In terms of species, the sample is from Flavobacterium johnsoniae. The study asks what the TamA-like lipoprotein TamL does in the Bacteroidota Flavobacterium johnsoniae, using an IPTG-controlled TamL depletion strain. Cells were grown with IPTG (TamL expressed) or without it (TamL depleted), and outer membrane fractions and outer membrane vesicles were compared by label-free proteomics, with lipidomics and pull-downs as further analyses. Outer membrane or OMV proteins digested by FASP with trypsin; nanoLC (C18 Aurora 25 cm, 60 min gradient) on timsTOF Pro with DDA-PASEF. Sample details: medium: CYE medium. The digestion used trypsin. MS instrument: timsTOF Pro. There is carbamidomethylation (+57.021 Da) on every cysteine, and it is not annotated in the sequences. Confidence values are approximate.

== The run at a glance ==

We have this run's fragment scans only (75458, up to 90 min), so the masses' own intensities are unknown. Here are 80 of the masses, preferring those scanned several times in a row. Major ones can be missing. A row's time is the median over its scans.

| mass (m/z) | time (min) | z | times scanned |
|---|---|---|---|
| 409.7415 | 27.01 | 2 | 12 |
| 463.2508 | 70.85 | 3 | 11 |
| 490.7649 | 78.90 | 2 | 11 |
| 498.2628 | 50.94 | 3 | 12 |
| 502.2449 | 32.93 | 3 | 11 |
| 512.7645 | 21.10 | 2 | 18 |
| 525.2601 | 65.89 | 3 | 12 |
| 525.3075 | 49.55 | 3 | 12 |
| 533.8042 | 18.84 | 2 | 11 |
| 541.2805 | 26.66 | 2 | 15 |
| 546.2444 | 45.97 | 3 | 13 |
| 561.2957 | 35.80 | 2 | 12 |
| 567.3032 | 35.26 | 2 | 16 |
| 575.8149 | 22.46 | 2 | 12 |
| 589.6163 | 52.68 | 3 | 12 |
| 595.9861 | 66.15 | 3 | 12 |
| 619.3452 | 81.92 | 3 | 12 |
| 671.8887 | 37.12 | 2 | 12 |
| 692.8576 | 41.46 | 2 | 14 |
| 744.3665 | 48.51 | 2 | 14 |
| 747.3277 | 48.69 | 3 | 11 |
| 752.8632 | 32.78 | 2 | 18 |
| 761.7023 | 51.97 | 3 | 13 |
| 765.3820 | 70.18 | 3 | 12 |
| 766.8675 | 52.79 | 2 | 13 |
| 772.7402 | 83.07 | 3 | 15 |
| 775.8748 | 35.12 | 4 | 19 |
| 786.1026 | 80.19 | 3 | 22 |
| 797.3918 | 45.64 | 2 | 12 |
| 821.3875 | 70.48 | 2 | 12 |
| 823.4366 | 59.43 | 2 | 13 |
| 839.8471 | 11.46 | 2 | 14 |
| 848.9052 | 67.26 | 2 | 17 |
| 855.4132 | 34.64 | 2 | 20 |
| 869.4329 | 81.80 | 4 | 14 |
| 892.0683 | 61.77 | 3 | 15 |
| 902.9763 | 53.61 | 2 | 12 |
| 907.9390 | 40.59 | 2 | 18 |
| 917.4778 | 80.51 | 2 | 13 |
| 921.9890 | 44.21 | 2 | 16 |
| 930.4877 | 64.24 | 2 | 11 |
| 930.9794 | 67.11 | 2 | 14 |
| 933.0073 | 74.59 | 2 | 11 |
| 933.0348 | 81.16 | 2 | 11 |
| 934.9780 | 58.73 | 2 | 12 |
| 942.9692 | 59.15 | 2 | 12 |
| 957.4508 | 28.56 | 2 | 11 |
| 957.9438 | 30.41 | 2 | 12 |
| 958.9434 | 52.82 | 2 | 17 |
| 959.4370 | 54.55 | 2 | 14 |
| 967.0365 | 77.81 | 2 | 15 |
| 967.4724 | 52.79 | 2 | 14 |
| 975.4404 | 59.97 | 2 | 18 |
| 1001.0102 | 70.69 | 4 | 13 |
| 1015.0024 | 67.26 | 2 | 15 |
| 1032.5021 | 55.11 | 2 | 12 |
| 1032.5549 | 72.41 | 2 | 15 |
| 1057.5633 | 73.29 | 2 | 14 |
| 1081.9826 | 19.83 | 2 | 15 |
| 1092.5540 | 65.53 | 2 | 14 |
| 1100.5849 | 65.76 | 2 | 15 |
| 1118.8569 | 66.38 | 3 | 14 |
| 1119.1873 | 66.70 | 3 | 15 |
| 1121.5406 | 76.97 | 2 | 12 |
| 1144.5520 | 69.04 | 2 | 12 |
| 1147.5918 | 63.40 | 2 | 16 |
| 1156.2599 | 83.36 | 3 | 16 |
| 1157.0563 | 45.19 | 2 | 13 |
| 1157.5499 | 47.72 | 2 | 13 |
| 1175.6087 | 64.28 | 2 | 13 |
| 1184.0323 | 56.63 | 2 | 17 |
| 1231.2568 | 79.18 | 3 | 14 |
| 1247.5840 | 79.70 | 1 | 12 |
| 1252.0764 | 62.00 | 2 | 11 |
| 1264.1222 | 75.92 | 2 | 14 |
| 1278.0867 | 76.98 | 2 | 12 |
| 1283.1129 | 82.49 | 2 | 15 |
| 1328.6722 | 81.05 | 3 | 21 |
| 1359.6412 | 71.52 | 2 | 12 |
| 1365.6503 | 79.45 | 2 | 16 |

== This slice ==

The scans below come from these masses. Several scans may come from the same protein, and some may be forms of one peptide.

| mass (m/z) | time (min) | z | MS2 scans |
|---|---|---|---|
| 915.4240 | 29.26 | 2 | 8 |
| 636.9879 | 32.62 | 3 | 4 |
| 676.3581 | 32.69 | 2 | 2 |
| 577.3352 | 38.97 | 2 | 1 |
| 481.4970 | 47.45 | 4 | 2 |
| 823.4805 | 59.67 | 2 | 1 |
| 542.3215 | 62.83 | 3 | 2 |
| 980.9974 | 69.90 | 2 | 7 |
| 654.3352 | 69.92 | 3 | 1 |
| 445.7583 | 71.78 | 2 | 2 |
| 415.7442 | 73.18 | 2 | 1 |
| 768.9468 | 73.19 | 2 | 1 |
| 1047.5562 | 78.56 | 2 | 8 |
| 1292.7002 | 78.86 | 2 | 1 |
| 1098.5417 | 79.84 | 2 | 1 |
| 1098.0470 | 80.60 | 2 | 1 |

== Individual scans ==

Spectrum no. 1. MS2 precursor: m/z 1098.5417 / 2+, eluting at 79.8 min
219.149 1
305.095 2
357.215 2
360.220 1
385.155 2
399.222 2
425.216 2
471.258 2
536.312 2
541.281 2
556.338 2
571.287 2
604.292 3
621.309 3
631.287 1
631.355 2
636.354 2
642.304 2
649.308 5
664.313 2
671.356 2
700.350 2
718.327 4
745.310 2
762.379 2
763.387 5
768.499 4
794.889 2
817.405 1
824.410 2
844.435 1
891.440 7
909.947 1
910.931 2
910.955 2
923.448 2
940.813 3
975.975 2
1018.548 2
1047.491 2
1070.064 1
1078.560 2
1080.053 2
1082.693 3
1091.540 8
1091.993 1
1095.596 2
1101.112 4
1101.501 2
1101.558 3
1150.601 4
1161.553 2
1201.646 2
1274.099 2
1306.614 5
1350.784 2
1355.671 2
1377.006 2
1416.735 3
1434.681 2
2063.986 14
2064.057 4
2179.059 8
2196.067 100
Peptide matches:
#1 VFMN[Deamidated]GVIQFINDVNDEKVN [0.90]
Source protein: Proline iminopeptidase (fpaP, A5FIF5)
Peak assignments: 219.149 = a2+, 360.220 = y3+, 471.258 = y4-H2O+, 571.287 = y10-H2O++, 604.292 = y5+, 621.309 = a6+, 631.287 = b6-H2O+, 649.308 = b6+, 718.327 = y6+, 762.379 = b7+, 817.405 = y7+, 909.947 = y16++, 1150.601 = b10+, 1306.614 = y11+, 1434.681 = y12+, 2063.986 = b18+, 2196.067 = parent+

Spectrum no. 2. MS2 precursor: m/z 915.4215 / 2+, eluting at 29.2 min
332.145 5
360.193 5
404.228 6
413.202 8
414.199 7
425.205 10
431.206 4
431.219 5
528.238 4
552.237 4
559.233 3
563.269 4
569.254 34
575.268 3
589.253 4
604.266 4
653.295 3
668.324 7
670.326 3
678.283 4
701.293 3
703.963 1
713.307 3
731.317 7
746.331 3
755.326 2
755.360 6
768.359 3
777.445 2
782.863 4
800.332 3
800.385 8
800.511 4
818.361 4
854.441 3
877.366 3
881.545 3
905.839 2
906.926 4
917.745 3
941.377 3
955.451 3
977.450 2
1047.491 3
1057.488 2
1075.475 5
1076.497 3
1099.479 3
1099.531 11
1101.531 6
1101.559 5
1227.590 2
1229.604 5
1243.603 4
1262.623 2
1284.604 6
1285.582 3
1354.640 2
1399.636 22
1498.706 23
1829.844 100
Peptide matches:
#1 TETVN[Deamidated]GQSGTVSVGSDYK [0.98]
Source protein: Surface antigen (D15) (Fjoh_1690, A5FJ90)
Peak assignments: 332.145 = b3+, 413.202 = b4-H2O+, 425.205 = y3+, 431.219 = b4+, 528.238 = b5-H2O+, 552.237 = y5-NH3+, 569.254 = y5+, 668.324 = y6+, 713.307 = b7-H2O+, 731.317 = b7+, 755.360 = y7+, 800.332 = b8-H2O+, 800.385 = y16++, 818.361 = b8+, 854.441 = y8+, 906.926 = parent-NH3++, 1047.491 = a11+, 1057.488 = b11-H2O+, 1075.475 = b11+, 1099.531 = y11+, 1227.590 = y12+, 1243.603 = b13-H2O+, 1284.604 = y13+, 1399.636 = y14+, 1498.706 = y15+, 1829.844 = parent+

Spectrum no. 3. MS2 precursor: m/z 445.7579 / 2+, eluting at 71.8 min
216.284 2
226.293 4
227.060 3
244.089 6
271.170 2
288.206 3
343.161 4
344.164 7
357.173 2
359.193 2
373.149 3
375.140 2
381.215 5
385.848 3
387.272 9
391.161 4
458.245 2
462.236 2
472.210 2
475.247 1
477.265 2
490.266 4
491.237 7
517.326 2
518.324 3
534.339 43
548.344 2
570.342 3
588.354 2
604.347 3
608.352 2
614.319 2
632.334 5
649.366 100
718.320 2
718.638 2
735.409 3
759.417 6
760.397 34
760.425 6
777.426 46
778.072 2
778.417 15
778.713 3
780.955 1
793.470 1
Peptide matches:
#1 NEIFVLR [0.80]
Source protein: Uncharacterized protein (BKM63_20610, A0A1J7BNW4), if the peptide is right
Peak assignments: 244.089 = b2+, 288.206 = y2+, 357.173 = b3+, 387.272 = y3+, 534.339 = y4+

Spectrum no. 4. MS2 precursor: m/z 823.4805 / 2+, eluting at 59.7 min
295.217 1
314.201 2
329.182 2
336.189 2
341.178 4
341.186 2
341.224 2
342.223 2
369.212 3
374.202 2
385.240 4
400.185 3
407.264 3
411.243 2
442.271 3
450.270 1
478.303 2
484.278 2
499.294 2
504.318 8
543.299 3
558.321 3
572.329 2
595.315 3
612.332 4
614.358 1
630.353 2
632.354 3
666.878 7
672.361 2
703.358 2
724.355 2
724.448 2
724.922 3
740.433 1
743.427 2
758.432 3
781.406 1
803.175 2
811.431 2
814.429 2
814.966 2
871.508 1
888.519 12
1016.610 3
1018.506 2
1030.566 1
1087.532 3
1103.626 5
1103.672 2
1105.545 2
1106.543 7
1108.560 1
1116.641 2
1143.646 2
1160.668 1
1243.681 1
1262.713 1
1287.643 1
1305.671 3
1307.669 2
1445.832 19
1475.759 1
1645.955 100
Peptide matches:
#1 SLKITQETLESRIK [0.45]
#2 SLIKTQETLESRIK [0.10]
The order of two neighbouring residues is in doubt.
Source protein: RND efflux system, outer membrane lipoprotein, NodT family (Fjoh_4130, A5FCD2), if the peptide is right
Peak assignments (top candidate): 543.299 = y9-H2O++, 614.358 = y5-H2O+, 814.966 = parent-NH3++, 1103.626 = y9+, 1143.646 = b10+, 1445.832 = y12+, 1645.955 = parent+

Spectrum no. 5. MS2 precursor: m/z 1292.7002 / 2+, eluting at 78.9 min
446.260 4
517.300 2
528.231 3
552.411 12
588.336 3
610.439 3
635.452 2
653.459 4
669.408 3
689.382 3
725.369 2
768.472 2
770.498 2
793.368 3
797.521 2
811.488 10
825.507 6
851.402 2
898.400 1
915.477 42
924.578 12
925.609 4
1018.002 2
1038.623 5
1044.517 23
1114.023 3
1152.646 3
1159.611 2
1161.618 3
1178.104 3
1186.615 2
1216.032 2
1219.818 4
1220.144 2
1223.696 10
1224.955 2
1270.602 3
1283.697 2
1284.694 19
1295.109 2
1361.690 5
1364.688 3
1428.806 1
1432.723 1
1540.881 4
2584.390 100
Peptide matches:
#1 VIILLTDGVNNAGFIEPETAADIAK [0.99]
Source protein: Ca-activated chloride channel family protein (SAMN05444388_10996, A0A1M5S2A4)
Peak assignments: 446.260 = y4+, 517.300 = y5+, 552.411 = b5+, 588.336 = y6+, 635.452 = b6-H2O+, 653.459 = b6+, 689.382 = y7+, 825.507 = b8+, 915.477 = y9+, 924.578 = b9+, 1038.623 = b10+, 1044.517 = y10+, 1152.646 = b11+, 1178.104 = y23-NH3++, 1186.615 = y23++, 1223.696 = b12+, 1283.697 = parent-H2O++, 1361.690 = y13+, 1432.723 = y14+, 1540.881 = b15+, 2584.390 = parent+

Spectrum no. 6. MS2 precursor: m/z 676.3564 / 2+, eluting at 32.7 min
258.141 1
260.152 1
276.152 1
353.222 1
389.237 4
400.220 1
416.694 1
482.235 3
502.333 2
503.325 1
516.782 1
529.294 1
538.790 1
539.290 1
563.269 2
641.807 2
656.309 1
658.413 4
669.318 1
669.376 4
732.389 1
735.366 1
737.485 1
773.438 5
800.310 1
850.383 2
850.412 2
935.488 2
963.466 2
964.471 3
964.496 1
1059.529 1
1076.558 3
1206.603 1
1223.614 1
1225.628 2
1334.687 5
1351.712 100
Peptide matches:
#1 KGETYN[Deamidated]GVLLEK [0.98]
Source protein: Surface antigen (D15) (Fjoh_1690, A5FJ90)
Peak assignments: 258.141 = y2-H2O+, 276.152 = y2+, 389.237 = y3+, 416.694 = b8-H2O++, 482.235 = b9++, 502.333 = y4+, 538.790 = b10++, 539.290 = b10++ isotope, 658.413 = y6+, 773.438 = y7+, 850.383 = b8+, 963.466 = b9+, 964.471 = b9+ isotope, 1059.529 = b10-NH3+, 1076.558 = b10+, 1206.603 = y11-NH3+, 1223.614 = y11+, 1351.712 = parent+

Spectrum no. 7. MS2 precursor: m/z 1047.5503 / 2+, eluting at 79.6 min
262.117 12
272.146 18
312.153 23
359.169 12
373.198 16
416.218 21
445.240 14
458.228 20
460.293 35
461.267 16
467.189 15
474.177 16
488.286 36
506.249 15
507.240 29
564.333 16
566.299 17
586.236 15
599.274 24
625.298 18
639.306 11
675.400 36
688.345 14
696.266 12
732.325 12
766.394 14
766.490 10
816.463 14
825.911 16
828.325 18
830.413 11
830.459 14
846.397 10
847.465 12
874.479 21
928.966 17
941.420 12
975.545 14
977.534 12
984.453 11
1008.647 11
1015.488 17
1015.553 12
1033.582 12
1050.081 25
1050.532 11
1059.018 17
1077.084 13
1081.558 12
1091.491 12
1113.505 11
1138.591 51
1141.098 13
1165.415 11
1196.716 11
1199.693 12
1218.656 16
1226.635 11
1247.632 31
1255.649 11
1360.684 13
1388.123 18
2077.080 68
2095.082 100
Peptide matches:
#1 IFNLMNIDTQEVLTAAATK with an M+1 precursor [0.35]
#2 IFNLMN[Deamidated]IDTQEVLTAAATK [0.05]
Source protein: UDP-glucose/GDP-mannose dehydrogenase (Fjoh_0356, A5FN34), if the peptide is right
Peak assignments (top candidate): 460.293 = a4+, 461.267 = y5+, 488.286 = b4+, 675.400 = y7+, 1247.632 = y12+

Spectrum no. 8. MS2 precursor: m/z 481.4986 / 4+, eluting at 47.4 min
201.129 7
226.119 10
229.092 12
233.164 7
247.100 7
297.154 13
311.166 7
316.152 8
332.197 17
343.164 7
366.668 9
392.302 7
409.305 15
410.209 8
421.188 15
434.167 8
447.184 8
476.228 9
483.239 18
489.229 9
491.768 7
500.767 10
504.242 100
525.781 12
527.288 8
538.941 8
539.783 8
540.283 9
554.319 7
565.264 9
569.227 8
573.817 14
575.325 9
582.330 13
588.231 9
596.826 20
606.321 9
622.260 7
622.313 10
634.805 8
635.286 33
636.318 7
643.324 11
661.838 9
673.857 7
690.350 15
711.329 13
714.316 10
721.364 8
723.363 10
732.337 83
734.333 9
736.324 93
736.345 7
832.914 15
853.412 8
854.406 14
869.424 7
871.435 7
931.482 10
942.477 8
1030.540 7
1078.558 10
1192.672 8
Peptide matches:
#1 LFDKDAYKPLPMGDGQK [0.99]
Source protein: Surface antigen (D15) (Fjoh_1690, A5FJ90)
Peak assignments: 233.164 = a2+, 332.197 = y3+, 366.668 = y7++, 504.242 = y5+, 539.783 = b9++, 540.283 = b9++ isotope, 635.286 = y6+, 690.350 = b6+, 714.316 = y7-H2O+, 732.337 = y7+, 853.412 = b7+, 942.477 = y9+, 1078.558 = b9+

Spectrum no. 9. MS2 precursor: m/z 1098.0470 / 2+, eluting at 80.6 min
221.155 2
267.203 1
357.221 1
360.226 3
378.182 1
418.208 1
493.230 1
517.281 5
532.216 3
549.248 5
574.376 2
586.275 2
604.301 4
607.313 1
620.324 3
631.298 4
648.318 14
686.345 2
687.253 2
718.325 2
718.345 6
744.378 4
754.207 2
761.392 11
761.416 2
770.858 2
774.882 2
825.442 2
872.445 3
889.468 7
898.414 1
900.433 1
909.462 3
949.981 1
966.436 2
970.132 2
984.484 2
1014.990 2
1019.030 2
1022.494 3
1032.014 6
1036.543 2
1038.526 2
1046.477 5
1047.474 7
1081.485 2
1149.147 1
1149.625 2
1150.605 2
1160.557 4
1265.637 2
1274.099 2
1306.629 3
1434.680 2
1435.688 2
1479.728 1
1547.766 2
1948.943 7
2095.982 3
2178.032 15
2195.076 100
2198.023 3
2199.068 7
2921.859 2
Relative to scan 1, the neutral mass is about 0.99 Da lighter. Shared peaks include scan 1's y3+, y5+, y11+ and y12+. Moved by the same mass, divided by the ion's charge: that scan's b6+ to 648.318, b7+ to 761.392, b10+ to 1149.625, y16++ to 909.462.
Peptide matches:
#1 VFMNGVIQFINDVNDEKVN [0.99]
Source protein: Proline iminopeptidase (fpaP, A5FIF5)
Peak assignments: 360.226 = y3+, 378.182 = b3+, 532.216 = b5-NH3+, 549.248 = b5+, 586.275 = y5-H2O+, 604.301 = y5+, 620.324 = a6+, 631.298 = b6-NH3+, 648.318 = b6+, 718.345 = y6+, 744.378 = b7-NH3+, 761.392 = b7+, 872.445 = b8-NH3+, 889.468 = b8+, 900.433 = y16-H2O++, 909.462 = y16++, 1032.014 = b18++, 1036.543 = b9+, 1046.477 = y9+, 1149.625 = b10+, 1306.629 = y11+, 1434.680 = y12+, 1435.688 = y12+ isotope, 1547.766 = y13+, 1948.943 = y17+, 2095.982 = y18+, 2195.076 = parent+

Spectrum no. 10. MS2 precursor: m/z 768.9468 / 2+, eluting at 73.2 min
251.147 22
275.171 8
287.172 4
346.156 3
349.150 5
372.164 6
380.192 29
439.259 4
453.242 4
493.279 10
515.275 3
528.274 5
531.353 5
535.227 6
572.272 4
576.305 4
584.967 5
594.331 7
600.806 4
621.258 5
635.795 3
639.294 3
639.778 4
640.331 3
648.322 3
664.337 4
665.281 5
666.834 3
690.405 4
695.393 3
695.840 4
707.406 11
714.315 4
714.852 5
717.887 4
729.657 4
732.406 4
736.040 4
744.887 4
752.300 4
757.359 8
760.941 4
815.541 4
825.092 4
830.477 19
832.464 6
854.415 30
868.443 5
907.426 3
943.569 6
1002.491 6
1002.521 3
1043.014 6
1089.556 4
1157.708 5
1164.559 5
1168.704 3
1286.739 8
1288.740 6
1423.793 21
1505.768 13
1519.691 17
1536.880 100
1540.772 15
Peptide matches:
#1 LHEITIPTLMIGAK [0.99]
Source protein: Proline iminopeptidase (fpaP, A5FIF5)
Peak assignments: 251.147 = b2+, 275.171 = y3+, 380.192 = b3+, 493.279 = b4+, 576.305 = b5-H2O+, 594.331 = b5+, 707.406 = b6+, 830.477 = y8+, 943.569 = y9+, 1157.708 = y11+, 1286.739 = y12+, 1423.793 = y13+, 1536.880 = parent+
Probably co-isolated: WGQYFPNFGTYR [z=2] - 372.164 = b3+, 535.227 = b4+, 757.359 = y6+, 854.415 = y7+

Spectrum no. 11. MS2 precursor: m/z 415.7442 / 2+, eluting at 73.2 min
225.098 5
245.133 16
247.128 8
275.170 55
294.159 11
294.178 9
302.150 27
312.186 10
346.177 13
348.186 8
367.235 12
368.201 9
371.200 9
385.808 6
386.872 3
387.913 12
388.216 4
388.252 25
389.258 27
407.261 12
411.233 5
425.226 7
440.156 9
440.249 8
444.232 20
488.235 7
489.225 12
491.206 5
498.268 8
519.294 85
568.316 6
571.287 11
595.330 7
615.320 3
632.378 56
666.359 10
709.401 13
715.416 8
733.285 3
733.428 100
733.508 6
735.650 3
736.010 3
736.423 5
Peptide matches:
#1 PTLMIGAK [0.99]
Source protein: Proline iminopeptidase (fpaP, A5FIF5)
Peak assignments: 245.133 = internal-LM, 275.170 = y3+, 294.178 = b3-H2O+, 302.150 = internal-MIG, 312.186 = b3+, 346.177 = internal-TLM, 388.252 = y4+, 425.226 = b4-H2O+, 519.294 = y5+, 595.330 = b6-H2O+, 632.378 = y6+, 666.359 = b7-H2O+, 715.416 = y7-H2O+, 733.428 = y7+

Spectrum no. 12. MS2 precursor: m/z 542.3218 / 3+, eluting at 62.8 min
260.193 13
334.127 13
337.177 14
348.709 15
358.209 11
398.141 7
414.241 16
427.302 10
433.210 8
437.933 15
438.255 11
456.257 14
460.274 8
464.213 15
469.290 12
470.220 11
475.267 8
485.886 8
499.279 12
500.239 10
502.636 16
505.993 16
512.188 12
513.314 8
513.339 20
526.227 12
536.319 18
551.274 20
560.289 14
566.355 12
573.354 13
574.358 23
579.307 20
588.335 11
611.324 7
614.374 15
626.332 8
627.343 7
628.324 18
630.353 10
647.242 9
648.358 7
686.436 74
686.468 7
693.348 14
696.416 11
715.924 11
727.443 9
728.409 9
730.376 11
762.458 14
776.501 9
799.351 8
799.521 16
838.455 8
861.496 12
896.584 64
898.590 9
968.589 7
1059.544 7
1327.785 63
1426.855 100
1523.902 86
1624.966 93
Peptide matches:
#1 TPVTSDKPIILEAIK [0.99]
Source protein: Ca-activated chloride channel family protein (SAMN05444388_10996, A0A1M5S2A4)
Peak assignments: 260.193 = y2+, 460.274 = y4+, 536.319 = parent-H2O+++, 566.355 = internal-PIILE, 573.354 = y5+, 628.324 = internal-PVTSDK, 686.436 = y6+, 762.458 = y14++, 799.521 = y7+, 896.584 = y8+, 1327.785 = y12+, 1426.855 = y13+, 1523.902 = y14+

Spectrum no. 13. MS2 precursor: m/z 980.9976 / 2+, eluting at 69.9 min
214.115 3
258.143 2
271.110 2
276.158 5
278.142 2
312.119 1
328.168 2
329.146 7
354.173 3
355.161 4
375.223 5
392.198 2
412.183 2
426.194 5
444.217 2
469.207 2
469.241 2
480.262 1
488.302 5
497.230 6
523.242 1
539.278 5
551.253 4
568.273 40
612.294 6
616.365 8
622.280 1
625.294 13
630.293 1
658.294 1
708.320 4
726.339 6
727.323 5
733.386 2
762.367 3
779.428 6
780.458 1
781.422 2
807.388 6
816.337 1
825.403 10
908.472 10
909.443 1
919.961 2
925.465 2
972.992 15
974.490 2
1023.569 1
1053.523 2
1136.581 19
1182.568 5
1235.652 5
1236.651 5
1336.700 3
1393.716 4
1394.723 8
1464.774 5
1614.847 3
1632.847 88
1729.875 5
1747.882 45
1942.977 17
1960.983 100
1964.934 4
Peptide matches:
#1 NVDPAAGTVDIEYQLVEK [0.99]
Source protein: Surface antigen (D15) (Fjoh_1690, A5FJ90)
Peak assignments: 214.115 = b2+, 258.143 = y2-H2O+, 276.158 = y2+, 312.119 = b3-NH3+, 329.146 = b3+, 355.161 = internal-DPAA, 375.223 = y3+, 426.194 = b4+, 469.241 = a5+, 488.302 = y4+, 497.230 = b5+, 551.253 = b6-NH3+, 568.273 = b6+, 616.365 = y5+, 625.294 = b7+, 708.320 = b8-H2O+, 726.339 = b8+, 779.428 = y6+, 807.388 = b9-H2O+, 825.403 = b9+, 908.472 = y7+, 1053.523 = b11+, 1136.581 = y9+, 1182.568 = b12+, 1235.652 = y10+, 1236.651 = y10+ isotope, 1336.700 = y11+, 1393.716 = y12+, 1464.774 = y13+, 1614.847 = y15-H2O+, 1632.847 = y15+, 1729.875 = y16-H2O+, 1747.882 = y16+, 1960.983 = parent+

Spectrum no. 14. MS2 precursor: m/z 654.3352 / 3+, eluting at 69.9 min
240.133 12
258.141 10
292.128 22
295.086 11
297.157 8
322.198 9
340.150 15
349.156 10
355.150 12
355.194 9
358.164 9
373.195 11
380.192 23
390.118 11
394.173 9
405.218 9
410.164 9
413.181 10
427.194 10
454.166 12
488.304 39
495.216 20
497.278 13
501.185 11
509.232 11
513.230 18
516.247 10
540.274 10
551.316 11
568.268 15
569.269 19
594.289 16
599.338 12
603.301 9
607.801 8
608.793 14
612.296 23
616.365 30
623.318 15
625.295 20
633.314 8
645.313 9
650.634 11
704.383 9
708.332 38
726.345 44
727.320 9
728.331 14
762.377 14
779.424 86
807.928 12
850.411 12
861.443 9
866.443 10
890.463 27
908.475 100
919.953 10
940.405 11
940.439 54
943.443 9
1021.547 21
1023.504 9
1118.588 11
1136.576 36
The same neutral mass as scan 13, in a different charge state and at about the same time. The peaks in common include that scan's b6+, b7+, b8+, y4+, y5+, y6+, y7+ and y9+.
Peptide matches:
#1 NVDPAAGTVDIEYQLVEK [0.99]
Source protein: Surface antigen (D15) (Fjoh_1690, A5FJ90)
Peak assignments: 240.133 = internal-PAA, 258.141 = y2-H2O+, 292.128 = internal-YQ, 297.157 = internal-PAAG, 488.304 = y4+, 540.274 = a6+, 568.268 = b6+, 599.338 = y5-NH3+, 616.365 = y5+, 625.295 = b7+, 708.332 = b8-H2O+, 726.345 = b8+, 779.424 = y6+, 807.928 = y15-H2O++, 890.463 = y7-H2O+, 908.475 = y7+, 940.439 = b10+, 1021.547 = y8+, 1118.588 = y9-H2O+, 1136.576 = y9+

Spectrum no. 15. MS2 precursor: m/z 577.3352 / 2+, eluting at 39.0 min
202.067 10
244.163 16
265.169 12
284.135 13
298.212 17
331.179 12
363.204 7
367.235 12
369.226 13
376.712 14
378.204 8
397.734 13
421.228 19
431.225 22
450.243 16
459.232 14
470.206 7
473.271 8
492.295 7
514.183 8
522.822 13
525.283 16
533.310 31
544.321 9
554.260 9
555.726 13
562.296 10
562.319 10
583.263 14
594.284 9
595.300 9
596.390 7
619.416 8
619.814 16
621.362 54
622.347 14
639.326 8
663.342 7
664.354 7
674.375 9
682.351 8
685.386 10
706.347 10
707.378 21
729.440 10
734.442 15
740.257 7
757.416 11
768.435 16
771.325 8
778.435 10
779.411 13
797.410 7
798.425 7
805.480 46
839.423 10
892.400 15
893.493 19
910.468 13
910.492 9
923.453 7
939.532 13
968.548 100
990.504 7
Peptide matches:
#1 GKYAIYTIPK [0.99]
Source protein: DUF2911 domain-containing protein (Fjoh_2778, A5FG64)
Peak assignments: 244.163 = y2+, 331.179 = b3-H2O+, 363.204 = internal-KYA, 378.204 = internal-IYT, 533.310 = b5+, 621.362 = y5+, 734.442 = y6+, 779.411 = b7-H2O+, 797.410 = b7+, 805.480 = y7+, 893.493 = b8-NH3+, 910.492 = b8+, 968.548 = y8+

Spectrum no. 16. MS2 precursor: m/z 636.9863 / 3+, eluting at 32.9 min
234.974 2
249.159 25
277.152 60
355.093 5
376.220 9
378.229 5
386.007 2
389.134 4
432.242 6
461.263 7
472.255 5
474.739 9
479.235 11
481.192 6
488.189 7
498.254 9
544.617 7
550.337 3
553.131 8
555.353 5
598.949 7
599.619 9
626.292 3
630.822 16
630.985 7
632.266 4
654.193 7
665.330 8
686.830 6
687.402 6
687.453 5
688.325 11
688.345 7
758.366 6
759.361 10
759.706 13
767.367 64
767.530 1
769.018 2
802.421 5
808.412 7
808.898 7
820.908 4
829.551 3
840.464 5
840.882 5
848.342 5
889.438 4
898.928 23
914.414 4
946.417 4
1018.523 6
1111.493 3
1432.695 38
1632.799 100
Peptide matches:
#1 IYVTGN[Deamidated]DKTNDHVIYR [0.95]
Source protein: Surface antigen (D15) (Fjoh_1690, A5FJ90)
Peak assignments: 249.159 = a2+, 277.152 = b2+, 376.220 = b3+, 389.134 = internal-TGN[Deamidated]D, 550.337 = y4+, 630.822 = y10++, 630.985 = parent-H2O+++, 687.402 = y5+, 688.325 = y11++, 758.366 = y13-H2O++, 767.367 = y13++, 802.421 = y6+, 889.438 = y15-H2O++, 1432.695 = y12+, 1632.799 = y14+

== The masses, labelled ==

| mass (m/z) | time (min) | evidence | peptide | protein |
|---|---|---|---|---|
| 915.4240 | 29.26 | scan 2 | TETVN[Deamidated]GQSGTVSVGSDYK | Surface antigen (D15) (A5FJ90) |
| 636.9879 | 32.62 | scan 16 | IYVTGN[Deamidated]DKTNDHVIYR | Surface antigen (D15) (A5FJ90) |
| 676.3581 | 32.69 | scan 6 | KGETYN[Deamidated]GVLLEK | Surface antigen (D15) (A5FJ90) |
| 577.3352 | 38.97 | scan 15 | GKYAIYTIPK | DUF2911 domain-containing protein (A5FG64) |
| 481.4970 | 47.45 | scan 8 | LFDKDAYKPLPMGDGQK | Surface antigen (D15) (A5FJ90) |
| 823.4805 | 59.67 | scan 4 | SLKITQETLESRIK (only a guess) | RND efflux system, outer membrane lipoprotein, NodT family (A5FCD2), if the peptide is right |
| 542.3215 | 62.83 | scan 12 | TPVTSDKPIILEAIK | Ca-activated chloride channel family protein (A0A1M5S2A4) |
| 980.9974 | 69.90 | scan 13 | NVDPAAGTVDIEYQLVEK | Surface antigen (D15) (A5FJ90) |
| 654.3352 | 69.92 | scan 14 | NVDPAAGTVDIEYQLVEK | Surface antigen (D15) (A5FJ90) |
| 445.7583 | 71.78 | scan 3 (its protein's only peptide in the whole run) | NEIFVLR (uncertain) | Uncharacterized protein (A0A1J7BNW4), if the peptide is right (rests on one peptide) |
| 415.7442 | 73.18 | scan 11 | PTLMIGAK | fpaP |
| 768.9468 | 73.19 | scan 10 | LHEITIPTLMIGAK | fpaP |
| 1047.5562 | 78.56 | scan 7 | IFNLMNIDTQEVLTAAATK with an M+1 precursor (only a guess) | UDP-glucose/GDP-mannose dehydrogenase (A5FN34), if the peptide is right |
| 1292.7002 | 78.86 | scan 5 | VIILLTDGVNNAGFIEPETAADIAK | Ca-activated chloride channel family protein (A0A1M5S2A4) |
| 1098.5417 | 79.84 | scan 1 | VFMN[Deamidated]GVIQFINDVNDEKVN | fpaP |
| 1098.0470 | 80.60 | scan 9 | VFMNGVIQFINDVNDEKVN | fpaP |

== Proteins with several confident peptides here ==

- Scans 1, 9, 10 and 11: 3 peptides of Proline iminopeptidase (fpaP, A5FIF5). These scans cover residues 228-241 and 279-297 of its 297 residues.
- Scans 2, 6, 8, 13, 14 and 16: 5 peptides of Surface antigen (D15) (Fjoh_1690, A5FJ90). These scans cover residues 310-321, 377-392, 431-448, 480-496 and 680-697 of its 900 residues.
- Scans 5 and 12: 2 peptides of Ca-activated chloride channel family protein (SAMN05444388_10996, A0A1M5S2A4). These scans cover residues 146-160 and 194-218 of its 334 residues.